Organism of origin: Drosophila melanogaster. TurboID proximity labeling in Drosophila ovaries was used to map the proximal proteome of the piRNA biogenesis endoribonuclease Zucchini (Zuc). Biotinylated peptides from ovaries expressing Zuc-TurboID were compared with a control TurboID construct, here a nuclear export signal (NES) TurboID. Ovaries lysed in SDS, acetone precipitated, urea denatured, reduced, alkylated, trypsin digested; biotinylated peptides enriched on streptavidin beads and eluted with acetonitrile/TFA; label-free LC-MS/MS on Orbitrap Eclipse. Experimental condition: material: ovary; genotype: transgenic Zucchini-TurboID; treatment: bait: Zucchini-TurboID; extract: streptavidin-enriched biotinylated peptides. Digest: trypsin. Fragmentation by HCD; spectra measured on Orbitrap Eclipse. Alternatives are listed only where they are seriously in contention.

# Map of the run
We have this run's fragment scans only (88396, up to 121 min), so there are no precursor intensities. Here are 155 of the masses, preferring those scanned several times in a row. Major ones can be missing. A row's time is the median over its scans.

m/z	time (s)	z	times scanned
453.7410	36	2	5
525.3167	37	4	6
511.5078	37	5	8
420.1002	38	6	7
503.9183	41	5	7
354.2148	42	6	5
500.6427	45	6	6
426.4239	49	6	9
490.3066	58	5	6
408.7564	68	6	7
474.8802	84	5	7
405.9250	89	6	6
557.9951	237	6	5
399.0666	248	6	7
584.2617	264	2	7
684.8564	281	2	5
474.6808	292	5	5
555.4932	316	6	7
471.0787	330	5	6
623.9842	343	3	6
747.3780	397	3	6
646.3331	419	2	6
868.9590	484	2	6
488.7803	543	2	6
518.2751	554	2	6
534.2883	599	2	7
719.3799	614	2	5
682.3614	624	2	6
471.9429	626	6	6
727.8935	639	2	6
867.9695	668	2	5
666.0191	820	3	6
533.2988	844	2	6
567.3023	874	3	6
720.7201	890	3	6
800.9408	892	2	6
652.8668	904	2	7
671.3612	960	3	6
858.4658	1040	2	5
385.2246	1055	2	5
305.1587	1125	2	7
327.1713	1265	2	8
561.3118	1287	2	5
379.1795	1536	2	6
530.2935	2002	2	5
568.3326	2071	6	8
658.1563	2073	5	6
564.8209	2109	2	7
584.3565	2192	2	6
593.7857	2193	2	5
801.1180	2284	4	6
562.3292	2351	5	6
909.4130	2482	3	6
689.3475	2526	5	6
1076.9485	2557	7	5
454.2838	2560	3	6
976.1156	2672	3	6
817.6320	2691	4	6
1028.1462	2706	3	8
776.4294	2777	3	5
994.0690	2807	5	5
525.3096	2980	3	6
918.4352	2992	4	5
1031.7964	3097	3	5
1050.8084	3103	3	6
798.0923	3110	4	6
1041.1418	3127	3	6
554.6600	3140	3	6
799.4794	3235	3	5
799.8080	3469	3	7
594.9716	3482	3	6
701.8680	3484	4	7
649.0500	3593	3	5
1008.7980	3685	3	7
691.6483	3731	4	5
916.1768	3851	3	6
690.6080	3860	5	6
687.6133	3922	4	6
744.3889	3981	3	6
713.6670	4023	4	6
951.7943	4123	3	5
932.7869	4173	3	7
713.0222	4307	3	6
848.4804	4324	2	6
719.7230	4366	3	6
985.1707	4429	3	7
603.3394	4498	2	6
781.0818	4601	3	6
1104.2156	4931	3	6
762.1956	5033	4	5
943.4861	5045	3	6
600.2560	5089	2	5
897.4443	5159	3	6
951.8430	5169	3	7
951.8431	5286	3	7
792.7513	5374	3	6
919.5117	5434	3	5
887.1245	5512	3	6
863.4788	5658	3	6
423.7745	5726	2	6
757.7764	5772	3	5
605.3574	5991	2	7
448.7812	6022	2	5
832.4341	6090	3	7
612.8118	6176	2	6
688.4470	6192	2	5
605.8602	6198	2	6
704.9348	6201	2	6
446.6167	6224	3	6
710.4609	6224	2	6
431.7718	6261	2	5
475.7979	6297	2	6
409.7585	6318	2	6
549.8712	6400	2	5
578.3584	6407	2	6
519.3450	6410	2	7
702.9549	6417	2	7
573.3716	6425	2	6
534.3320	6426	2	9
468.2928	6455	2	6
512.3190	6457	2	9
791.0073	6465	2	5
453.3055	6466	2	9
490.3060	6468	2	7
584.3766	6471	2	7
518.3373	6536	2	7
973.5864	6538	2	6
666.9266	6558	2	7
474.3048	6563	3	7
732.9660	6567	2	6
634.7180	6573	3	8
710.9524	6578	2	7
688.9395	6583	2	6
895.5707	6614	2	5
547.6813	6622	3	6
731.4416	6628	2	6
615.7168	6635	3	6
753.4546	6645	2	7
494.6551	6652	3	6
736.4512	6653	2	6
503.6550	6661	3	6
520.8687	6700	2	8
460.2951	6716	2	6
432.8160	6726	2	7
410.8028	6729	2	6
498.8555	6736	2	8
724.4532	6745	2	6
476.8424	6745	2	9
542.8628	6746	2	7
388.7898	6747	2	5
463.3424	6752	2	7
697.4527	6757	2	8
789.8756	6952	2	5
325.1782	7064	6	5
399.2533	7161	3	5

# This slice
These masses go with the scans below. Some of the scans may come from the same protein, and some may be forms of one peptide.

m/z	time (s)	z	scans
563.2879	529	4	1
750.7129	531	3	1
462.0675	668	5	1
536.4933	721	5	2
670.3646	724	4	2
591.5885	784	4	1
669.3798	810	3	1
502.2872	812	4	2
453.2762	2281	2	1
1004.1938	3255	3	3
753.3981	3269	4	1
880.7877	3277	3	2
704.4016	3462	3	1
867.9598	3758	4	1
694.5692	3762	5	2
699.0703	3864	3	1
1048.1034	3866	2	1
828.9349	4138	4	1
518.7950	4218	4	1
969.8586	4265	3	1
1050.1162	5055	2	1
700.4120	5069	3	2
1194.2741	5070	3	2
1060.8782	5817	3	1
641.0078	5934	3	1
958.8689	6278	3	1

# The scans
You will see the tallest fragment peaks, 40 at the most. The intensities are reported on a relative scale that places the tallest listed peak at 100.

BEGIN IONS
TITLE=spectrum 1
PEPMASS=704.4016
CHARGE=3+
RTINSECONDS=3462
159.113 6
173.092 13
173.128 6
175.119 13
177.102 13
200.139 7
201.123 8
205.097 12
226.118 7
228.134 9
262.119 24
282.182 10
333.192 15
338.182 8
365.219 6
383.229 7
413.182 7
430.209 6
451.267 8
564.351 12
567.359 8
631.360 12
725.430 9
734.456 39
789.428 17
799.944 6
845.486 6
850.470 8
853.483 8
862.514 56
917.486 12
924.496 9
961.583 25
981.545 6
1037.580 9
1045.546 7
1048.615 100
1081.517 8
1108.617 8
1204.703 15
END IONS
Peak labels: 175.119 [y1 +R], 631.360 [y5], 789.428 [y7 +GT], 917.486 [y8 +Q], 1045.546 [y9 +Q], 173.092 [b2 +TA], 383.229 [b4 +LP], 567.359 [y5-CH4SO], 725.430 [y7-CH4SO], 853.483 [y8-CH4SO], 981.545 [y9-CH4SO], 365.219 [b4-H2O]
Possible sequences:
- TALPLATIVSVQQGTPM(ox)LVR - 0.90
From: Uridine 5'-monophosphate synthase (r-l, Q01637)

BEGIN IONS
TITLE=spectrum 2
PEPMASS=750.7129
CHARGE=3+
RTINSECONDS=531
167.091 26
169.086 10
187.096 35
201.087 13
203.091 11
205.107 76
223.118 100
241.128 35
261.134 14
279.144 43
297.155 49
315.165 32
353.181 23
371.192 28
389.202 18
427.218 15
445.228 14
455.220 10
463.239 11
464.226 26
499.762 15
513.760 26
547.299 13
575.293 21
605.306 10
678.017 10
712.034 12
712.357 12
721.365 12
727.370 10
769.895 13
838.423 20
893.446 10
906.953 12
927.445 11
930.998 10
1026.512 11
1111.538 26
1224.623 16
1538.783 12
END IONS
Peak labels: 1111.538 [y10], 1224.623 [y11 +I], 1538.783 [y14 +SQV], 769.895 [y14²⁺], 838.423 [y15²⁺ +H], 906.953 [y16²⁺ +H], 575.293 [b5], 712.357 [b6 +H], 927.445 [b8 +SQ], 464.226 [b8²⁺], 1026.512 [b9 +V], 513.760 [b9²⁺], 201.087 [y2-H2O], 279.144 [b5-H2O²⁺], 455.220 [b8-H2O²⁺], 547.299 [a5], 297.155 [internal SQV-H2O], 315.165 [internal SQV]
Possible sequences:
- (pyro)-QVVQHHSQVIYTRATKGDEA - 0.90
From: Small ribosomal subunit protein eS25 (RpS25, P48588)

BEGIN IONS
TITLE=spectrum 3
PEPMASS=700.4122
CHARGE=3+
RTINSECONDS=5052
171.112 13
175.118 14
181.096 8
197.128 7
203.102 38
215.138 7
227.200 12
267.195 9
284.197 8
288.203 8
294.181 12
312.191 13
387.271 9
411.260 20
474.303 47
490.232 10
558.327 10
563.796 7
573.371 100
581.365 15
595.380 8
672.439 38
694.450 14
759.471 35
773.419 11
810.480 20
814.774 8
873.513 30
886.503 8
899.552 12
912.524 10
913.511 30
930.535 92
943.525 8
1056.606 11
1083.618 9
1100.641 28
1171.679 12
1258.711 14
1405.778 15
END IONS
Peak labels: 175.118 [y1 +R], 288.203 [y2 +L], 387.271 [y3 +V], 474.303 [y4 +S], 573.371 [y5 +V], 672.439 [y6 +V], 759.471 [y7 +S], 873.513 [y8 +N], 930.535 [y9 +G], 1100.641 [y11 +GL], 1171.679 [y12 +A], 1258.711 [y13 +S], 1405.778 [y14 +F], 171.112 [b2 +LG], 284.197 [b3 +I], 595.380 [b6 +PTL], 694.450 [b7 +V], 1056.606 [b11], 912.524 [y9-H2O], 913.511 [y9-NH3], 1083.618 [y11-NH3], 197.128 [internal TL-H2O], 215.138 [internal TL], 294.181 [internal IPT-H2O], 312.191 [internal IPT], 411.260 [internal PTLV], 558.327 [internal PTLVF]
Possible sequences:
- LGIPTLVFSAGLGNSVVSVLR - 0.99
From: 7-methylguanosine phosphate-specific 5'-nucleotidase (cN-IIIB, Q9W197)

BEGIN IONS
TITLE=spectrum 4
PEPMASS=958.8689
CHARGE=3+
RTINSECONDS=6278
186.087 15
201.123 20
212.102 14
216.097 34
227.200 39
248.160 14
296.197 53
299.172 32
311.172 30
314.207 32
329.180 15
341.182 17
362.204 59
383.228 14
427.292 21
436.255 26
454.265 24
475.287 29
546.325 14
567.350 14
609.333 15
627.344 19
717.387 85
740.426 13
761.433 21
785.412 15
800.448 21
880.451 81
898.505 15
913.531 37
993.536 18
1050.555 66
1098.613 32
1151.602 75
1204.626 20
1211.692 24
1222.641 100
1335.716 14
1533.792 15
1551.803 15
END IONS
Peak labels: 248.160 [y2 +TK], 362.204 [y3 +N], 475.287 [y4 +I], 546.325 [y5 +A], 717.387 [y7 +GN], 880.451 [y8 +Y], 993.536 [y9 +L], 1050.555 [y10 +G], 1151.602 [y11 +T], 1222.641 [y12 +A], 1335.716 [y13 +I], 201.123 [b2 +LS], 314.207 [b3 +L], 427.292 [b4 +L], 800.448 [b8], 913.531 [b9 +L], 1098.613 [b11 +GQ], 1211.692 [b12 +I], 1204.626 [y12-H2O], 1533.792 [y15-NH3], 296.197 [b3-H2O], 567.350 [b6-H2O], 186.087 [internal GQ], 216.097 [internal SQ], 299.172 [internal QLG], 311.172 [internal SQL-H2O], 329.180 [internal SQL]
Possible sequences:
- LSLLSASQLGQIINTIATGLYGNAINTK - 0.99
From: Receptor-mediated endocytosis protein 6 homolog (CG1657, Q9VZ08)

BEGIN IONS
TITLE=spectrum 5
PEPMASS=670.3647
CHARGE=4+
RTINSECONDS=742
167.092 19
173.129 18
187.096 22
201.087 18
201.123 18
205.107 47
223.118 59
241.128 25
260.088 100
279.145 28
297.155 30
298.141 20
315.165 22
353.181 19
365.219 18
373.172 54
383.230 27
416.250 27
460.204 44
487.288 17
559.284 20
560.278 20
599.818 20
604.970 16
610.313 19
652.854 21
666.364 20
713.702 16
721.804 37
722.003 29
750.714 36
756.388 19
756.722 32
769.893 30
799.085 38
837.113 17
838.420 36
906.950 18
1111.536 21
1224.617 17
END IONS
Compared with scan 2, this peptide measures about 428.31 Da heavier. Recurring here: that scan's y10, y11, y14²⁺, y15²⁺ and y16²⁺.
Peak labels: 1111.536 [y10], 1224.617 [y11 +I], 769.893 [y14²⁺ +SQV], 838.420 [y15²⁺ +H], 559.284 [y15³⁺], 906.950 [y16²⁺ +H], 604.970 [y16³⁺], 713.702 [y19³⁺ +VVQ], 756.388 [y20³⁺ +Q], 799.085 [y21³⁺ +K], 201.087 [y2-H2O], 297.155 [internal SQV-H2O], 315.165 [internal SQV], 756.722 [y20³⁺+i]
Possible sequences:
- GLIKQVVQHHSQVIYTRATKGDEA - 0.90
From: Small ribosomal subunit protein eS25 (RpS25, P48588)

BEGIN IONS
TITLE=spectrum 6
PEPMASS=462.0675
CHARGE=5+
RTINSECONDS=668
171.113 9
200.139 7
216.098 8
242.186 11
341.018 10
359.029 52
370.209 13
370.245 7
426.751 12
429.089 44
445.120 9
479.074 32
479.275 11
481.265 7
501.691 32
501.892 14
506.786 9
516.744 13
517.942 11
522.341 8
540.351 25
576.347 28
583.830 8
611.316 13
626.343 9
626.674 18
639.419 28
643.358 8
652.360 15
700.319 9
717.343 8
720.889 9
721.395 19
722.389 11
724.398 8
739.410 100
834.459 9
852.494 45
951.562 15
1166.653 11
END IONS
Relative to scan 5, the neutral mass is about 372.13 Da lighter. Shifted by that mass, divided by the ion's charge: scan 5's y10 to 739.410 (y6 here), y11 to 852.494 (y7 here), y14²⁺ to 583.830 (y10²⁺ here), y15²⁺ to 652.360 (y11²⁺ here), y16²⁺ to 720.889 (y12²⁺ here).
Peak labels: 576.347 [y5], 739.410 [y6 +Y], 370.209 [y6²⁺], 852.494 [y7 +I], 426.751 [y7²⁺], 951.562 [y8 +V], 1166.653 [y10 +SQ], 583.830 [y10²⁺], 652.360 [y11²⁺ +H], 720.889 [y12²⁺ +H], 834.459 [y14²⁺ +VQ], 171.113 [b2 +GL], 540.351 [b5 +IKQ], 639.419 [b6 +V], 721.395 [y6-H2O], 722.389 [y6-NH3], 643.358 [y11-H2O²⁺], 522.341 [b5-H2O], 216.098 [internal SQ], 242.186 [internal IK], 370.245 [internal IKQ]
Possible sequences:
- GLIKQVVQHHSQVIYTRATK - 0.99
From: Small ribosomal subunit protein eS25 (RpS25, P48588)

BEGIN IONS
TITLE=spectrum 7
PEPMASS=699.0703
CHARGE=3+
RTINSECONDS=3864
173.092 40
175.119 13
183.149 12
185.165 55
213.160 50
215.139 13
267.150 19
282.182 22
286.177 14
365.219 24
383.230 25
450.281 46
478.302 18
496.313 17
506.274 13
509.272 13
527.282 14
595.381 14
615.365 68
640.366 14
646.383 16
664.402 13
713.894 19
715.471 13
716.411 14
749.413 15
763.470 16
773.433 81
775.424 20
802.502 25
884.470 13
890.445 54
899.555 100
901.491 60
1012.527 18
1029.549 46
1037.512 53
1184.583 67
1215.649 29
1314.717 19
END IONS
Against scan 1, the neutral mass is about 15.99 Da lighter. The peaks in common include scan 1's b2, b4 and y1. Moved by the same mass: scan 1's y5 to 615.365, y7 to 773.433, y8 to 901.491, y9 to 1029.549.
Peak labels: 175.119 [y1 +R], 615.365 [y5], 716.411 [y6 +T], 773.433 [y7 +G], 901.491 [y8 +Q], 1029.549 [y9 +Q], 1215.649 [y11 +SV], 1314.717 [y12 +V], 173.092 [b2 +TA], 286.177 [b3 +L], 383.230 [b4 +P], 496.313 [b5 +L], 884.470 [y8-NH3], 1012.527 [y9-NH3], 506.274 [y9-H2O²⁺], 365.219 [b4-H2O], 478.302 [b5-H2O], 763.470 [b8-H2O], 185.165 [internal IV-CO], 213.160 [internal IV], 215.139 [internal TI], 282.182 [internal ALP], 595.381 [internal PLATIV]
Possible sequences:
- TALPLATIVSVQQGTPMLVR - 0.99
From: Uridine 5'-monophosphate synthase (r-l, Q01637)

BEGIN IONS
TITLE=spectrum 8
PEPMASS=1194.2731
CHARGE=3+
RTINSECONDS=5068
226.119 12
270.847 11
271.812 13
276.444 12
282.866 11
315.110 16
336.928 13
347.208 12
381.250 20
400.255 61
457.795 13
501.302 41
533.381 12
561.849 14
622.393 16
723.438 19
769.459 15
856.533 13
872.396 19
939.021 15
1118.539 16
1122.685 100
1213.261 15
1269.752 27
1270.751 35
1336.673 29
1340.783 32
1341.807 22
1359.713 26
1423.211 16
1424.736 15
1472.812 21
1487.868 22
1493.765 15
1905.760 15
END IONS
Peak labels: 400.255 [y4], 501.302 [y5 +T], 1122.685 [y11], 561.849 [y11²⁺], 1269.752 [y12 +F], 1340.783 [y13 +A], 1487.868 [y14 +F], 872.396 [b9], 1118.539 [b11 +FV], 381.250 [internal PGLL], 622.393 [internal PGLLQL], 1270.751 [y12+i]
Possible sequences:
- IATEGADVDFVAGVVC(cam)QSSDAFAFPGLLQLTPGVK isolated at M+1 - 0.60
From: Uridine 5'-monophosphate synthase (r-l, Q01637), if the peptide is right

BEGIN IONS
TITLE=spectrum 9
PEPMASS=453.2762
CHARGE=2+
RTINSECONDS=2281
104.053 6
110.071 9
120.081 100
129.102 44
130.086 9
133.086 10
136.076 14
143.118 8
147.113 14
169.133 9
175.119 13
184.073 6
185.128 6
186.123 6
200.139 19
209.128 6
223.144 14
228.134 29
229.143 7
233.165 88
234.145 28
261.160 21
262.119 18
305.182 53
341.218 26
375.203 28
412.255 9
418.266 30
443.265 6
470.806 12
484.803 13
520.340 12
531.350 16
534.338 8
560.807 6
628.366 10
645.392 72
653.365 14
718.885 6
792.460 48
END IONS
Peak labels: 147.113 [y1 +K], 234.145 [y2 +S], 305.182 [y3 +A], 418.266 [y4 +I], 531.350 [y5 +L], 645.392 [y6 +N], 792.460 [y7 +F], 261.160 [b2 +LF], 375.203 [b3 +N], 129.102 [y1-H2O], 130.086 [y1-NH3], 628.366 [y6-NH3], 233.165 [a2], 185.128 [internal IA], 200.139 [internal NL-CO], 228.134 [internal NL], 262.119 [internal FN], 341.218 [internal NLI], 412.255 [internal NLIA], 120.081 [Imm-F]
Possible sequences:
- LFNLIASK - 0.99
From: Uridine 5'-monophosphate synthase (r-l, Q01637)

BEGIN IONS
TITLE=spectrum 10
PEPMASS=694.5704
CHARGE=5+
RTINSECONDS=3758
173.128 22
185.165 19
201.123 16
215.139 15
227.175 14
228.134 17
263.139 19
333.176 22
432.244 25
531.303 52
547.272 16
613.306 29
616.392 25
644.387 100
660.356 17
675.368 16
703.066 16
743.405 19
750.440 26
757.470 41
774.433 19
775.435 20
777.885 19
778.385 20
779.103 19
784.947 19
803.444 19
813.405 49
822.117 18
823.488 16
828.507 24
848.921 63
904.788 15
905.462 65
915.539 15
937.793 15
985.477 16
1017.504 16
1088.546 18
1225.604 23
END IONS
Peak labels: 333.176 [y3 +ADK], 432.244 [y4 +V], 547.272 [y5 +D], 660.356 [y6 +L], 1017.504 [y9 +DEI], 1088.546 [y10 +A], 1225.604 [y11 +H], 613.306 [y11²⁺], 777.885 [y14²⁺ +DLT], 813.405 [y15²⁺ +A], 848.921 [y16²⁺ +A], 905.462 [y17²⁺ +L], 985.477 [y18²⁺ +C(cam)], 904.788 [y25³⁺], 531.303 [b4], 644.387 [b5 +L], 757.470 [b6 +I], 828.507 [b7 +A], 915.539 [b8 +S], 750.440 [b13²⁺], 616.392 [a5], 215.139 [internal LT], 227.175 [internal LI], 228.134 [internal NL], 778.385 [y14²⁺+i]
Possible sequences:
- RLFNLIASKQTNLC(cam)LAADLTHADEILDVADK - 0.99
From: Uridine 5'-monophosphate synthase (r-l, Q01637)

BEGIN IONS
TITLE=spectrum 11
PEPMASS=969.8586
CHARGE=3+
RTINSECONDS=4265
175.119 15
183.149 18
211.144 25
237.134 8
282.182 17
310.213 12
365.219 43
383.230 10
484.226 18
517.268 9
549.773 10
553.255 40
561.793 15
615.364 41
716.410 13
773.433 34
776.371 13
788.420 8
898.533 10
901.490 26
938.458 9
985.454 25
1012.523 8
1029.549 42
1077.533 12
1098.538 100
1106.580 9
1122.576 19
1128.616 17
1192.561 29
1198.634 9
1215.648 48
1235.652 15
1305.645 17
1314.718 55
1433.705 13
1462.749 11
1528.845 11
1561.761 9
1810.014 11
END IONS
Compared with scan 7, the neutral mass is about 812.36 Da heavier. The peaks in common include that scan's y1, y5, y6, y7, y8, y9, y11 and y12. Shifted by that mass: scan 7's b2 to 985.454 (b9 here), b3 to 1098.538 (b10 here).
Peak labels: 175.119 [y1 +R], 615.364 [y5], 716.410 [y6 +T], 773.433 [y7 +G], 901.490 [y8 +Q], 1029.549 [y9 +Q], 1128.616 [y10 +V], 1215.648 [y11 +S], 1314.718 [y12 +V], 1528.845 [y14 +TI], 1810.014 [y17 +PLA], 237.134 [b2 +HV], 553.255 [b5 +C(cam)GV], 985.454 [b9], 1098.538 [b10 +L], 549.773 [b10²⁺], 1012.523 [y9-NH3], 484.226 [b9-H2O²⁺], 1462.749 [b14-H2O], 788.420 [b15-H2O²⁺], 183.149 [internal LP-CO], 211.144 [internal LP], 282.182 [internal ALP], 383.230 [internal TALP]
Possible sequences:
- HVC(cam)GVPYTALPLATIVSVQQGTPMLVR - 0.99
From: Uridine 5'-monophosphate synthase (r-l, Q01637)

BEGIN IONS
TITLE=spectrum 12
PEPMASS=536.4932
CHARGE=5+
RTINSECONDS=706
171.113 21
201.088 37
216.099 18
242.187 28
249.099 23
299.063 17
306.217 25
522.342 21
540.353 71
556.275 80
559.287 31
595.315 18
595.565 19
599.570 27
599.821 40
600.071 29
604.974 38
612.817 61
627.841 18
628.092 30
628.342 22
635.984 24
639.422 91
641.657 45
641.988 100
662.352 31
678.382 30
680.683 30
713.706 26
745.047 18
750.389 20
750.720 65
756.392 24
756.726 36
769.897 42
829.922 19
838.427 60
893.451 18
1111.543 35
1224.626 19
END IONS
The same neutral mass as scan 5, in a different charge state. Recurring here: that scan's y10, y11, y14²⁺, y15²⁺, y15³⁺, y16³⁺, y19³⁺ and y20³⁺.
Peak labels: 1111.543 [y10], 556.275 [y10²⁺], 1224.626 [y11 +I], 612.817 [y11²⁺], 662.352 [y12²⁺ +V], 769.897 [y14²⁺ +SQ], 838.427 [y15²⁺ +H], 559.287 [y15³⁺], 604.974 [y16³⁺ +H], 680.683 [y18³⁺ +VQ], 713.706 [y19³⁺ +V], 756.392 [y20³⁺ +Q], 171.113 [b2 +GL], 540.353 [b5 +IKQ], 639.422 [b6 +V], 678.382 [b12²⁺], 201.088 [y2-H2O], 522.342 [b5-H2O], 216.099 [internal SQ], 242.187 [internal IK], 756.726 [y20³⁺+i]
Possible sequences:
- GLIKQVVQHHSQVIYTRATKGDEA - 0.90
From: Small ribosomal subunit protein eS25 (RpS25, P48588)

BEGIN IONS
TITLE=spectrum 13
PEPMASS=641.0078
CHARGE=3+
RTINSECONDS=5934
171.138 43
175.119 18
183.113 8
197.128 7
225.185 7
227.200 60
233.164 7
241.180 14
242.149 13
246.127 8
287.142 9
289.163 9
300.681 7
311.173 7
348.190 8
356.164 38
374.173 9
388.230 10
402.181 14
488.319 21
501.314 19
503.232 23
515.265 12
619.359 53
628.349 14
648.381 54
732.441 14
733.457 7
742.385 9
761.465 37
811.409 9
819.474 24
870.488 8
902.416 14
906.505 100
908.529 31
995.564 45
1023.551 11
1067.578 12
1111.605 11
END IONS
Peak labels: 175.119 [y1 +R], 488.319 [y4 +SLL], 619.359 [y5 +M], 732.441 [y6 +I], 819.474 [y7 +S], 906.505 [y8 +S], 242.149 [b2 +LQ], 402.181 [b3 +C(cam)], 515.265 [b4 +I], 628.349 [b5 +I], 742.385 [b6 +N], 902.416 [b7 +C(cam)]
Possible sequences:
- LQC(cam)IINC(cam)ISSIMSLLR - 0.99
From: Receptor-mediated endocytosis protein 6 homolog (CG1657, Q9VZ08)

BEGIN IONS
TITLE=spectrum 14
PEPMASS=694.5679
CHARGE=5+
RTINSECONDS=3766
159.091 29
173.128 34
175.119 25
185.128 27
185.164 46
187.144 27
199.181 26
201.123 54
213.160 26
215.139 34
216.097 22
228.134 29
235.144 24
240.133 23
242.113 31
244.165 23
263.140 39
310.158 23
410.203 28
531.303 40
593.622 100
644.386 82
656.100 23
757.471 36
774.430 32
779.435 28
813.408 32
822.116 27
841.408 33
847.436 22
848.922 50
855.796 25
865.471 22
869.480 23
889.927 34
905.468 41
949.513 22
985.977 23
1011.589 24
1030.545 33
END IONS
The same precursor as scan 10 and at about the same time. Recurring here: scan 10's b4, b5, b6, y15²⁺, y16²⁺ and y17²⁺.
Peak labels: 813.408 [y15²⁺], 848.922 [y16²⁺ +A], 905.468 [y17²⁺ +L], 531.303 [b4], 644.386 [b5 +L], 757.471 [b6 +I], 949.513 [b17-NH3²⁺]
Possible sequences:
- RLFNLIASKQTNLC(cam)LAADLTHADEILDVADK - 0.60
From: Uridine 5'-monophosphate synthase (r-l, Q01637), if the peptide is right

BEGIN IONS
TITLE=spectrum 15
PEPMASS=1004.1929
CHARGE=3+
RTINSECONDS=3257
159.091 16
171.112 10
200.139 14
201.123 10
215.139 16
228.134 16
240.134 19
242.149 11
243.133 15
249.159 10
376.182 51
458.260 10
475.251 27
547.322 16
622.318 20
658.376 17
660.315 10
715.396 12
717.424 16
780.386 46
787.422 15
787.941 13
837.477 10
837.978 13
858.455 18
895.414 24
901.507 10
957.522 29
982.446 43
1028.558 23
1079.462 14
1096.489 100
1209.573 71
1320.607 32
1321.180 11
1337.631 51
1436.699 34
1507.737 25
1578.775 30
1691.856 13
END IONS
Peak labels: 376.182 [y4], 475.251 [y5 +V], 622.318 [y6 +F], 780.386 [y8 +GT], 895.414 [y9 +D], 982.446 [y10 +S], 1096.489 [y11 +N], 1209.573 [y12 +I], 1337.631 [y13 +Q], 1436.699 [y14 +V], 1507.737 [y15 +A], 1578.775 [y16 +A], 1691.856 [y17 +I], 243.133 [b2 +IE], 458.260 [b4 +KS], 658.376 [b6 +TV], 787.422 [b7 +E], 858.455 [b8 +A], 957.522 [b9 +V], 1028.558 [b10 +A], 787.941 [b15²⁺], 837.477 [b16²⁺ +V], 901.507 [b17²⁺ +Q], 1079.462 [y11-NH3], 1320.607 [y13-NH3], 660.315 [y13-H2O²⁺], 215.139 [a2], 171.112 [internal AV], 200.139 [internal AK], 201.123 [internal TV], 228.134 [internal VQ], 242.149 [internal QI], 837.978 [b16²⁺+i]
Possible sequences:
- IEKSTVEAVAKYIAAVQINSDGTFVGGDK - 0.99
From: Uridine 5'-monophosphate synthase (r-l, Q01637)

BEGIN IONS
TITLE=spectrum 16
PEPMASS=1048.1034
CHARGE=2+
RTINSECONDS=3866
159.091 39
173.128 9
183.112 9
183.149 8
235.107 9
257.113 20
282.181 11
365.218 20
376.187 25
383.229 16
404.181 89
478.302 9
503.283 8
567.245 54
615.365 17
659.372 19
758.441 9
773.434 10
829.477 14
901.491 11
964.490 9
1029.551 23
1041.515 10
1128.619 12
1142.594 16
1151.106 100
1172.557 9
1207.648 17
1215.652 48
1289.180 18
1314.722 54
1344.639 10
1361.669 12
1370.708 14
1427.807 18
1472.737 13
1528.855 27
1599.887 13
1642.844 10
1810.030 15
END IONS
Same neutral mass as scan 7, at another charge and at about the same time. Recurring here: scan 7's b4, y5, y7, y8, y9, y11 and y12.
Peak labels: 615.365 [y5], 773.434 [y7 +GT], 901.491 [y8 +Q], 1029.551 [y9 +Q], 1128.619 [y10 +V], 1215.652 [y11 +S], 1314.722 [y12 +V], 1427.807 [y13 +I], 1528.855 [y14 +T], 1599.887 [y15 +A], 1810.030 [y17 +PL], 383.229 [b4], 365.218 [b4-H2O], 478.302 [b5-H2O], 282.181 [internal ALP]
Possible sequences:
- TALPLATIVSVQQGTPMLVR - 0.99
From: Uridine 5'-monophosphate synthase (r-l, Q01637)

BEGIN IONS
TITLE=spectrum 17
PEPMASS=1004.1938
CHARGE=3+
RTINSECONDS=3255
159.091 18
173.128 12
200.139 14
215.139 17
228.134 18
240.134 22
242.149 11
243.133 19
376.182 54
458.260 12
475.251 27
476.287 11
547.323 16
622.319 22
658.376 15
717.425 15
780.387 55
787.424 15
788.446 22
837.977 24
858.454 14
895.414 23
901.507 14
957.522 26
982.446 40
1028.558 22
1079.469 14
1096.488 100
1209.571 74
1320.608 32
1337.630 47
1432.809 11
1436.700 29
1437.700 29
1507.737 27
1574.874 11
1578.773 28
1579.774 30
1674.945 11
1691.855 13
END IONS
The same precursor as scan 15 and at about the same time. Shared peaks include that scan's y10, y11, y12, y13, y14, y15, y16 and y17.
Peak labels: 376.182 [y4], 475.251 [y5 +V], 622.319 [y6 +F], 780.387 [y8 +GT], 895.414 [y9 +D], 982.446 [y10 +S], 1096.488 [y11 +N], 1209.571 [y12 +I], 1337.630 [y13 +Q], 1436.700 [y14 +V], 1507.737 [y15 +A], 1578.773 [y16 +A], 1691.855 [y17 +I], 243.133 [b2 +IE], 458.260 [b4 +KS], 658.376 [b6 +TV], 787.424 [b7 +E], 858.454 [b8 +A], 957.522 [b9 +V], 1028.558 [b10 +A], 1432.809 [b13 +KYI], 1574.874 [b15 +AA], 901.507 [b17²⁺ +VQ], 1079.469 [y11-NH3], 1320.608 [y13-NH3], 215.139 [a2], 200.139 [internal AK], 228.134 [internal VQ], 242.149 [internal QI], 476.287 [internal AKYI], 1437.700 [y14+i], 1579.774 [y16+i]
Possible sequences:
- IEKSTVEAVAKYIAAVQINSDGTFVGGDK - 0.99
From: Uridine 5'-monophosphate synthase (r-l, Q01637)

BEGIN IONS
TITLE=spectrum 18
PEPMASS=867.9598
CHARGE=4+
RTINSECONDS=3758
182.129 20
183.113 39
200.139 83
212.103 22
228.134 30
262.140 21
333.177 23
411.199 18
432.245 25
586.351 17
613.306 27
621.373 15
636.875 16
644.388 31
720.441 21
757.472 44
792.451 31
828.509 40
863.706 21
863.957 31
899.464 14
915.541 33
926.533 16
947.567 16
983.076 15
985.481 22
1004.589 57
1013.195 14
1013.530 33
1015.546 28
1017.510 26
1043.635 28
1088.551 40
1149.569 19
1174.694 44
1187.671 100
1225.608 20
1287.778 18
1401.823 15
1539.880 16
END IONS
Same neutral mass as scan 10, in a different charge state and at about the same time. Shared peaks include scan 10's b8, y3, y4, y9, y10, y11, y11²⁺ and y18²⁺.
Peak labels: 262.140 [y2 +DK], 333.177 [y3 +A], 432.245 [y4 +V], 1017.510 [y9], 1088.551 [y10 +A], 1225.608 [y11 +H], 613.306 [y11²⁺], 985.481 [y18²⁺], 1149.569 [y21²⁺ +TNL], 644.388 [b5], 757.472 [b6 +I], 828.509 [b7 +A], 915.541 [b8 +S], 1043.635 [b9 +K], 586.351 [b10²⁺ +Q], 636.875 [b11²⁺ +T], 1015.546 [b18²⁺], 899.464 [b24³⁺], 1013.195 [b27³⁺ +ILD], 863.706 [precursor-NH3⁴⁺], 863.957 [precursor-NH3⁴⁺+i], 1013.530 [b27³⁺+i]
Possible sequences:
- RLFNLIASKQTNLC(cam)LAADLTHADEILDVADK - 0.99
From: Uridine 5'-monophosphate synthase (r-l, Q01637)
Further peaks fit a co-eluting peptide: QVPNAQLALQHNLGLGGAVVVALYR (3+, m/z 867.83): 228.134 [b2], 621.373 [y5], 720.441 [y6], 947.567 [y9], 1004.589 [y10], 1174.694 [y12], 1287.778 [y13], 1401.823 [y14]

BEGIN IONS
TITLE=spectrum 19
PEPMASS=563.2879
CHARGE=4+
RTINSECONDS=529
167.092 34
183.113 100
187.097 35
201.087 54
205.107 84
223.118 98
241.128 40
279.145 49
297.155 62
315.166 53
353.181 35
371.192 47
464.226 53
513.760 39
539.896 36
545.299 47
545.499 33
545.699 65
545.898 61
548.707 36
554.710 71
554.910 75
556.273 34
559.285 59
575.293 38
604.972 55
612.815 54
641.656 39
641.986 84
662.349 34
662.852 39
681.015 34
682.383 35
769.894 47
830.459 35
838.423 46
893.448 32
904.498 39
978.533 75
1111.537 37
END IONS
Same neutral mass as scan 2, at another charge and at about the same time. Shared peaks include that scan's b5, b8²⁺, b9²⁺, y10, y14²⁺ and y15²⁺.
Peak labels: 1111.537 [y10], 556.273 [y10²⁺], 612.815 [y11²⁺ +I], 662.349 [y12²⁺ +V], 769.894 [y14²⁺ +SQ], 838.423 [y15²⁺ +H], 559.285 [y15³⁺], 604.972 [y16³⁺ +H], 575.293 [b5], 464.226 [b8²⁺ +HSQ], 513.760 [b9²⁺ +V], 201.087 [y2-H2O], 279.145 [b5-H2O²⁺], 183.113 [a2], 297.155 [internal SQV-H2O], 315.166 [internal SQV], 662.852 [y12²⁺+i]
Possible sequences:
- (pyro)-QVVQHHSQVIYTRATKGDEA - 0.90
From: Small ribosomal subunit protein eS25 (RpS25, P48588)

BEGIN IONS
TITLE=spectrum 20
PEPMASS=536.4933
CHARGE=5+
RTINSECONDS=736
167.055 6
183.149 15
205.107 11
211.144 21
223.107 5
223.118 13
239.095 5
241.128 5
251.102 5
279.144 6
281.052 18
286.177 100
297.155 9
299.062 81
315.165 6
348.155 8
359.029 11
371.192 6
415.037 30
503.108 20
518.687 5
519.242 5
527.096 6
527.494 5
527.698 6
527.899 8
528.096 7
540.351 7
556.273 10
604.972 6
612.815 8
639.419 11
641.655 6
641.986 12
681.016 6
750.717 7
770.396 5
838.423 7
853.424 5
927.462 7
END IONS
The same precursor as scan 12. Shared peaks include scan 12's b5, b6, y10²⁺, y11²⁺, y15²⁺ and y16³⁺.
Peak labels: 519.242 [y5], 556.273 [y10²⁺], 612.815 [y11²⁺ +I], 838.423 [y15²⁺], 604.972 [y16³⁺ +H], 540.351 [b5], 639.419 [b6 +V]
Possible sequences:
- GLIKQVVQHHSQVIYTRATKGDEA - 0.90
From: Small ribosomal subunit protein eS25 (RpS25, P48588)

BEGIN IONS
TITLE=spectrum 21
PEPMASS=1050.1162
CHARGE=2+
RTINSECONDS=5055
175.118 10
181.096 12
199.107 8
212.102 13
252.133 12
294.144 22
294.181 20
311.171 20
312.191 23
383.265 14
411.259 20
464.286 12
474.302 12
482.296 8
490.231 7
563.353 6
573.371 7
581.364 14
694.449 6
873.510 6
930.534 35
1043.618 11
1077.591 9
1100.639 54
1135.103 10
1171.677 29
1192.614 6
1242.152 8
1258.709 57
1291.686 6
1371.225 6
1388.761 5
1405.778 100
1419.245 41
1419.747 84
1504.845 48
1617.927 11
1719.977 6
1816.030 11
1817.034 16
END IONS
The same neutral mass as scan 3, at another charge and at about the same time. The peaks in common include that scan's y4, y5, y8, y9, y11, y12, y13 and y14.
Peak labels: 175.118 [y1 +R], 474.302 [y4 +SVL], 573.371 [y5 +V], 873.510 [y8 +NSV], 930.534 [y9 +G], 1043.618 [y10 +L], 1100.639 [y11 +G], 1171.677 [y12 +A], 1258.709 [y13 +S], 1405.778 [y14 +F], 1504.845 [y15 +V], 1617.927 [y16 +L], 1816.030 [y18 +PT], 482.296 [b5], 694.449 [b7 +LV], 1388.761 [y14-NH3], 464.286 [b5-H2O], 181.096 [internal PT-H2O], 199.107 [internal PT], 294.181 [internal IPT-H2O], 312.191 [internal IPT], 411.259 [internal PTLV], 1817.034 [y18+i]
Possible sequences:
- LGIPTLVFSAGLGNSVVSVLR - 0.99
From: 7-methylguanosine phosphate-specific 5'-nucleotidase (cN-IIIB, Q9W197)

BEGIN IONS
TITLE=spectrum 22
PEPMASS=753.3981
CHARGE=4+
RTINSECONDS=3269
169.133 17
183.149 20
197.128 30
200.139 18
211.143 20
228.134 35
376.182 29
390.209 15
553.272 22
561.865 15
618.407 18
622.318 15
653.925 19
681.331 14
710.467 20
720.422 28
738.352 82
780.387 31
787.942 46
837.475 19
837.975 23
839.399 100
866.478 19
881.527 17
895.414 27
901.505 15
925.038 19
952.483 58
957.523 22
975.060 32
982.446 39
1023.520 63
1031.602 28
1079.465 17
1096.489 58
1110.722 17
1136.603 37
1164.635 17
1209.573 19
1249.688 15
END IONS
The same neutral mass as scan 17, in a different charge state and at about the same time. Recurring here: scan 17's b17²⁺, y4, y6, y8, y9, y10, y11 and y12.
Peak labels: 376.182 [y4], 622.318 [y6 +FV], 780.387 [y8 +GT], 895.414 [y9 +D], 982.446 [y10 +S], 1096.489 [y11 +N], 1209.573 [y12 +I], 957.523 [b9], 787.942 [b15²⁺], 837.475 [b16²⁺ +V], 901.505 [b17²⁺ +Q], 1079.465 [y11-NH3], 837.975 [b16²⁺+i]
Possible sequences:
- IEKSTVEAVAKYIAAVQINSDGTFVGGDK - 0.90
From: Uridine 5'-monophosphate synthase (r-l, Q01637)
Further peaks fit a co-eluting peptide: VPLTSALKAKILALTGQYGTGR (3+, m/z 753.44): 197.128 [b2], 390.209 [y4], 553.272 [y5], 681.331 [y6], 738.352 [y7], 839.399 [y8], 952.483 [y9], 1023.520 [y10], 1136.603 [y11], 1249.688 [y12]

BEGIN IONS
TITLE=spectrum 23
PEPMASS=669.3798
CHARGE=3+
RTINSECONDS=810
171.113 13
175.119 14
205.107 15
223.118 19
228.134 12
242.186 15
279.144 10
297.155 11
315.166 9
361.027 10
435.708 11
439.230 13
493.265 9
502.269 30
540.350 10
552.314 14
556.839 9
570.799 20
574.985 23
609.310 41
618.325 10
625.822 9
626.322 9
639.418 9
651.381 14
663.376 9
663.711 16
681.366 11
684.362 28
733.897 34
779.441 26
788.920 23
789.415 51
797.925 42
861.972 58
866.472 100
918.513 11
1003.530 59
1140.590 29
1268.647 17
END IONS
Against scan 6, the neutral mass is about 300.18 Da lighter. Shared peaks include scan 6's b2, b5 and b6. Moved by the same mass, divided by the ion's charge: scan 6's y6 to 439.230 (y3 here), y7 to 552.314 (y4 here), y8 to 651.381 (y5 here), y10 to 866.472 (y7 here), y11²⁺ to 502.269 (y8²⁺ here).
Peak labels: 175.119 [y1 +R], 439.230 [y3 +YT], 552.314 [y4 +I], 651.381 [y5 +V], 779.441 [y6 +Q], 866.472 [y7 +S], 1003.530 [y8 +H], 502.269 [y8²⁺], 1140.590 [y9 +H], 570.799 [y9²⁺], 1268.647 [y10 +Q], 684.362 [y11²⁺ +V], 733.897 [y12²⁺ +V], 797.925 [y13²⁺ +Q], 861.972 [y14²⁺ +K], 574.985 [y14³⁺], 918.513 [y15²⁺ +I], 171.113 [b2 +GL], 540.350 [b5 +IKQ], 639.418 [b6 +V], 493.265 [y8-H2O²⁺], 625.822 [y10-H2O²⁺], 788.920 [y13-H2O²⁺], 789.415 [y13-NH3²⁺], 663.376 [precursor-H2O³⁺], 663.711 [precursor-NH3³⁺], 228.134 [internal QV], 242.186 [internal IK], 297.155 [internal SQV-H2O], 315.166 [internal SQV], 626.322 [y10-H2O²⁺+i]
Possible sequences:
- GLIKQVVQHHSQVIYTR - 0.99
From: Small ribosomal subunit protein eS25 (RpS25, P48588)

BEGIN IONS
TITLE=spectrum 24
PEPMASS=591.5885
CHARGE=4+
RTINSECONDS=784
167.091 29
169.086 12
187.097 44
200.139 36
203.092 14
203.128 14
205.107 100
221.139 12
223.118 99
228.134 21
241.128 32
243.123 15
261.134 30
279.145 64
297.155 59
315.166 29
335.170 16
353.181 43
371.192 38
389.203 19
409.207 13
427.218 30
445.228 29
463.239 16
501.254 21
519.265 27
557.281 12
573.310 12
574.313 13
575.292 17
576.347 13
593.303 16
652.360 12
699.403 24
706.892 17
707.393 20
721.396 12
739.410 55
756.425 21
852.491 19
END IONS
Peak labels: 576.347 [y5], 739.410 [y6 +Y], 852.491 [y7 +I], 652.360 [y11²⁺], 228.134 [b2 +(cam)-GL], 706.892 [b12²⁺], 756.425 [b13²⁺ +V], 721.396 [y6-H2O], 200.139 [a2], 707.393 [b12²⁺+i]
Possible sequences:
- (cam)-GLIKQVVQHHSQVIYTRATK - 0.30
From: Small ribosomal subunit protein eS25 (RpS25, P48588), if the peptide is right

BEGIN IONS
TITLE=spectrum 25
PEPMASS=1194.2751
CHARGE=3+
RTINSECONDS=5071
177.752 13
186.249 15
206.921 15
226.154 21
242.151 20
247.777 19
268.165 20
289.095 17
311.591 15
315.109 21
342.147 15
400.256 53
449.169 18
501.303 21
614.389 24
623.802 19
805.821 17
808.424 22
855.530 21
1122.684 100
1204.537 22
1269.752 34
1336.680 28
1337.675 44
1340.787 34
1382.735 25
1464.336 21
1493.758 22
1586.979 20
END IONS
Peak labels: 400.256 [y4], 501.303 [y5 +T], 614.389 [y6 +L], 855.530 [y8 +LQ], 1122.684 [y11 +PGL], 1269.752 [y12 +F], 1340.787 [y13 +A], 242.151 [y5-H2O²⁺], 268.165 [b3-H2O], 289.095 [internal C(cam)Q]
Possible sequences:
- IATEGADVDFVAGVVC(cam)QSSDAFAFPGLLQLTPGVK isolated at M+1 - 0.60
From: Uridine 5'-monophosphate synthase (r-l, Q01637), if the peptide is right

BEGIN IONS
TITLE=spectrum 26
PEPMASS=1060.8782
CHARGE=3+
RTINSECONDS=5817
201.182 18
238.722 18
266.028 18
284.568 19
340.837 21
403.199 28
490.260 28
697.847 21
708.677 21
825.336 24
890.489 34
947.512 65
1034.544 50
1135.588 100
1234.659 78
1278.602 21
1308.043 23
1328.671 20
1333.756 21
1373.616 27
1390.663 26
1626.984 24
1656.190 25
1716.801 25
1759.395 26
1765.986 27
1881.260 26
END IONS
Peak labels: 490.260 [y4], 890.489 [y8], 947.512 [y9 +G], 1034.544 [y10 +S], 1135.588 [y11 +T], 1234.659 [y12 +V], 1390.663 [b13]
Possible sequences:
- LVEGIFNAGDTC(cam)LIVEDVVTSGSSILDTVR isolated at M+1 - 0.90
From: Uridine 5'-monophosphate synthase (r-l, Q01637)

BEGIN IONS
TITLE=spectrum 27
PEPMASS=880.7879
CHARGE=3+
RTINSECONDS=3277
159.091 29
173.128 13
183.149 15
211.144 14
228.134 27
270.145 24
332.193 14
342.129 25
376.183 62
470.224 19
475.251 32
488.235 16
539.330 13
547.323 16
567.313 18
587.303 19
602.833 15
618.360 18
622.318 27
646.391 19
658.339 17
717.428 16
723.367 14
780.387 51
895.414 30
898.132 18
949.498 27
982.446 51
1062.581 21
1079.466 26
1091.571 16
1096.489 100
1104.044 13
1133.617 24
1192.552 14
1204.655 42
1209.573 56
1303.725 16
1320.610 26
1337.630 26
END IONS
Compared with scan 15, the neutral mass is about 370.21 Da lighter. Recurring here: scan 15's y5, y6, y8, y9, y10, y11, y12 and y13. Shifted by that mass, divided by the ion's charge: scan 15's b8 to 488.235 (b5 here), b9 to 587.303 (b6 here), b10 to 658.339 (b7 here), b15²⁺ to 602.833 (b12²⁺ here).
Peak labels: 376.183 [y4], 475.251 [y5 +V], 622.318 [y6 +F], 723.367 [y7 +T], 780.387 [y8 +G], 895.414 [y9 +D], 982.446 [y10 +S], 1096.489 [y11 +N], 1209.573 [y12 +I], 1337.630 [y13 +Q], 488.235 [b5], 587.303 [b6 +V], 658.339 [b7 +A], 949.498 [b9 +KY], 1062.581 [b10 +I], 1133.617 [b11 +A], 567.313 [b11²⁺], 1204.655 [b12 +A], 602.833 [b12²⁺], 1303.725 [b13 +V], 1079.466 [y11-NH3], 1192.552 [y12-NH3], 1320.610 [y13-NH3], 270.145 [b3-H2O], 470.224 [b5-H2O], 228.134 [internal VQ]
Possible sequences:
- STVEAVAKYIAAVQINSDGTFVGGDK - 0.99
From: Uridine 5'-monophosphate synthase (r-l, Q01637)

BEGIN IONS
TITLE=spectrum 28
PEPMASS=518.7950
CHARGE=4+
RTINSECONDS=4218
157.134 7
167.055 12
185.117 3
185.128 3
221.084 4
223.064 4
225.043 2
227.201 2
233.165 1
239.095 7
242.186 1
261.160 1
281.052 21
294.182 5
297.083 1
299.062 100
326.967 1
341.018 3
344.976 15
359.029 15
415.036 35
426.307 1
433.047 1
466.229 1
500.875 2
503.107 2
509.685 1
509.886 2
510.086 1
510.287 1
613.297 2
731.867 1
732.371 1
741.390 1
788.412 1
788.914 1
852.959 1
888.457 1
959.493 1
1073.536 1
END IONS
Peak labels: 294.182 [y2 +FK], 466.229 [y4 +GD], 613.297 [y5 +F], 741.390 [y6 +K], 888.457 [y7 +F], 959.493 [y8 +A], 1073.536 [y9 +N], 731.867 [y12²⁺ +FEI], 788.412 [y13²⁺ +L], 185.128 [b2 +AL], 157.134 [a2], 732.371 [y12²⁺+i], 788.914 [y13²⁺+i]
Possible sequences:
- ALALKLFEINAFKFGDFK - 0.90
From: Uridine 5'-monophosphate synthase (r-l, Q01637)

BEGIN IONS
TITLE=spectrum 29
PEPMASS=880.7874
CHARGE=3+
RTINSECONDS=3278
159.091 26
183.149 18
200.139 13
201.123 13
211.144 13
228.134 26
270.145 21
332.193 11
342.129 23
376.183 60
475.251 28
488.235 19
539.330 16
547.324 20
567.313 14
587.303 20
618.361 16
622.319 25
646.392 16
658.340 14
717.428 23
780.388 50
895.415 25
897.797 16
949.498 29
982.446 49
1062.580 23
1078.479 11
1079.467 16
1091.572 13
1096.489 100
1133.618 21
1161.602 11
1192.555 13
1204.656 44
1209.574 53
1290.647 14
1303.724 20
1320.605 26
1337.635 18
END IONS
Same precursor as scan 27 and at about the same time. Shared peaks include scan 27's y5, y6, y8, y9, y10, y11, y12 and y13.
Peak labels: 376.183 [y4], 475.251 [y5 +V], 622.319 [y6 +F], 780.388 [y8 +GT], 895.415 [y9 +D], 982.446 [y10 +S], 1096.489 [y11 +N], 1209.574 [y12 +I], 1337.635 [y13 +Q], 488.235 [b5], 587.303 [b6 +V], 658.340 [b7 +A], 949.498 [b9 +KY], 1062.580 [b10 +I], 1133.618 [b11 +A], 567.313 [b11²⁺], 1204.656 [b12 +A], 1303.724 [b13 +V], 1161.602 [b23²⁺], 1078.479 [y11-H2O], 1079.467 [y11-NH3], 1192.555 [y12-NH3], 1320.605 [y13-NH3], 270.145 [b3-H2O], 200.139 [internal AK], 201.123 [internal TV], 228.134 [internal VQ]
Possible sequences:
- STVEAVAKYIAAVQINSDGTFVGGDK - 0.99
From: Uridine 5'-monophosphate synthase (r-l, Q01637)

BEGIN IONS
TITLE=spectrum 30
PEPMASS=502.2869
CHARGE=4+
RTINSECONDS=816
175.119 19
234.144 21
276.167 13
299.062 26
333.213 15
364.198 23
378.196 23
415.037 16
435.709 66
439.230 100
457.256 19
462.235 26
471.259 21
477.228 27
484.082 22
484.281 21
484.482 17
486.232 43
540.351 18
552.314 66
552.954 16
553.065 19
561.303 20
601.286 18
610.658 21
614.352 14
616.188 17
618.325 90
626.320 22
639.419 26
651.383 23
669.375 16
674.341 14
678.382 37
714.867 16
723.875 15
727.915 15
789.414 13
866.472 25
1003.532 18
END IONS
Same neutral mass as scan 23, at another charge and at about the same time. Recurring here: scan 23's b5, b6, y1, y3, y4, y5, y7 and y8.
Peak labels: 175.119 [y1 +R], 276.167 [y2 +T], 439.230 [y3 +Y], 552.314 [y4 +I], 651.383 [y5 +V], 866.472 [y7 +SQ], 1003.532 [y8 +H], 540.351 [b5], 639.419 [b6 +V], 614.352 [b11²⁺], 678.382 [b12²⁺ +Q], 727.915 [b13²⁺ +V], 626.320 [y10-NH3²⁺], 789.414 [y13-NH3²⁺], 669.375 [b12-H2O²⁺]
Possible sequences:
- GLIKQVVQHHSQVIYTR - 0.99
From: Small ribosomal subunit protein eS25 (RpS25, P48588)

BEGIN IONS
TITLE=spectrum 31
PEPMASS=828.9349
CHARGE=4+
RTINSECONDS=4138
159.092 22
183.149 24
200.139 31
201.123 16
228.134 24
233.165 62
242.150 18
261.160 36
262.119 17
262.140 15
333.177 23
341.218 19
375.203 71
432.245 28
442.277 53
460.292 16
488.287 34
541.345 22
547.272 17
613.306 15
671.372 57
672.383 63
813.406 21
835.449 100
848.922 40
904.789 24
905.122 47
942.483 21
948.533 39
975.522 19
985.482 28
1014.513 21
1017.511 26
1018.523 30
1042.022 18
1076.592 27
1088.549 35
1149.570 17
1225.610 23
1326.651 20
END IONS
Relative to scan 18, the neutral mass is about 156.10 Da lighter. Shared peaks include scan 18's y3, y4, y9, y10, y11, y11²⁺, y18²⁺ and y21²⁺. Shifted by that mass: that scan's b5 to 488.287 (b4 here).
Peak labels: 262.140 [y2 +DK], 333.177 [y3 +A], 432.245 [y4 +V], 547.272 [y5 +D], 1017.511 [y9], 1088.549 [y10 +A], 1225.610 [y11 +H], 613.306 [y11²⁺], 1326.651 [y12 +T], 813.406 [y15²⁺ +ADL], 848.922 [y16²⁺ +A], 985.482 [y18²⁺ +C(cam)L], 1042.022 [y19²⁺ +L], 1149.570 [y21²⁺ +TN], 904.789 [y25³⁺], 942.483 [y26³⁺ +I], 261.160 [b2 +LF], 375.203 [b3 +N], 488.287 [b4 +L], 672.383 [b12²⁺], 233.165 [a2], 460.292 [a4], 200.139 [internal NL-CO], 228.134 [internal NL], 262.119 [internal FN], 341.218 [internal NLI], 905.122 [y25³⁺+i], 1018.523 [y9+i]
Possible sequences:
- LFNLIASKQTNLC(cam)LAADLTHADEILDVADK - 0.99
From: Uridine 5'-monophosphate synthase (r-l, Q01637)
Further peaks fit a co-eluting peptide: NAGATC(cam)YMNSVLQQLYMVPAVR (3+, m/z 829.41): 442.277 [y4], 541.345 [y5], 835.449 [y7], 948.533 [y8], 1076.592 [y9]

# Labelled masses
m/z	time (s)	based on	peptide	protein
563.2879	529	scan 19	(pyro)-QVVQHHSQVIYTRATKGDEA	RpS25
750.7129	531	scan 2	(pyro)-QVVQHHSQVIYTRATKGDEA	RpS25
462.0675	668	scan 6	GLIKQVVQHHSQVIYTRATK	RpS25
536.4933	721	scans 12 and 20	GLIKQVVQHHSQVIYTRATKGDEA	RpS25
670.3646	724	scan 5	GLIKQVVQHHSQVIYTRATKGDEA	RpS25
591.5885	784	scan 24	(cam)-GLIKQVVQHHSQVIYTRATK (only a guess)	RpS25, if the peptide is right
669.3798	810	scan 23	GLIKQVVQHHSQVIYTR	RpS25
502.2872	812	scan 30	GLIKQVVQHHSQVIYTR	RpS25
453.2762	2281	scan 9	LFNLIASK	r-l
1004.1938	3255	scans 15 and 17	IEKSTVEAVAKYIAAVQINSDGTFVGGDK	r-l
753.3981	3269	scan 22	IEKSTVEAVAKYIAAVQINSDGTFVGGDK	r-l
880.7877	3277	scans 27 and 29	STVEAVAKYIAAVQINSDGTFVGGDK	r-l
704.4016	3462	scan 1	TALPLATIVSVQQGTPM(ox)LVR	r-l
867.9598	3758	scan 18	RLFNLIASKQTNLC(cam)LAADLTHADEILDVADK	r-l
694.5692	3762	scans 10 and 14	RLFNLIASKQTNLC(cam)LAADLTHADEILDVADK	r-l
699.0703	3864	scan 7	TALPLATIVSVQQGTPMLVR	r-l
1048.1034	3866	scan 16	TALPLATIVSVQQGTPMLVR	r-l
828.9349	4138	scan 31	LFNLIASKQTNLC(cam)LAADLTHADEILDVADK	r-l
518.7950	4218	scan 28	ALALKLFEINAFKFGDFK	r-l
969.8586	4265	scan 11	HVC(cam)GVPYTALPLATIVSVQQGTPMLVR	r-l
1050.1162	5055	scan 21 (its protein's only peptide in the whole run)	LGIPTLVFSAGLGNSVVSVLR	cN-IIIB (rests on one peptide)
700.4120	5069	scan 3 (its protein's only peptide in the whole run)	LGIPTLVFSAGLGNSVVSVLR	cN-IIIB (rests on one peptide)
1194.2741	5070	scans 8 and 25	IATEGADVDFVAGVVC(cam)QSSDAFAFPGLLQLTPGVK isolated at M+1 (uncertain)	r-l, if the peptide is right
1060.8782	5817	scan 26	LVEGIFNAGDTC(cam)LIVEDVVTSGSSILDTVR isolated at M+1	r-l
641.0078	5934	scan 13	LQC(cam)IINC(cam)ISSIMSLLR	CG1657
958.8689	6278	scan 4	LSLLSASQLGQIINTIATGLYGNAINTK	CG1657

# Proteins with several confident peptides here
- Scans 1, 7, 9, 10, 11, 15, 16, 17, 18, 22, 26, 27, 28, 29 and 31: 9 peptides of Uridine 5'-monophosphate synthase (r-l, Q01637). These scans cover residues 11-28, 71-97, 109-138, 190-218 and 248-278 of its 493 residues. Scans 8, 14 and 25 may belong here too.
- Scans 2, 5, 6, 12, 19, 20, 23 and 30: 4 peptides of Small ribosomal subunit protein eS25 (RpS25, P48588). These scans cover residues 94-117 of its 117 residues. Scan 24 may belong here too.
- Scans 4 and 13: 2 peptides of Receptor-mediated endocytosis protein 6 homolog (CG1657, Q9VZ08). These scans cover residues 127-154 and 1629-1644 of its 1712 residues.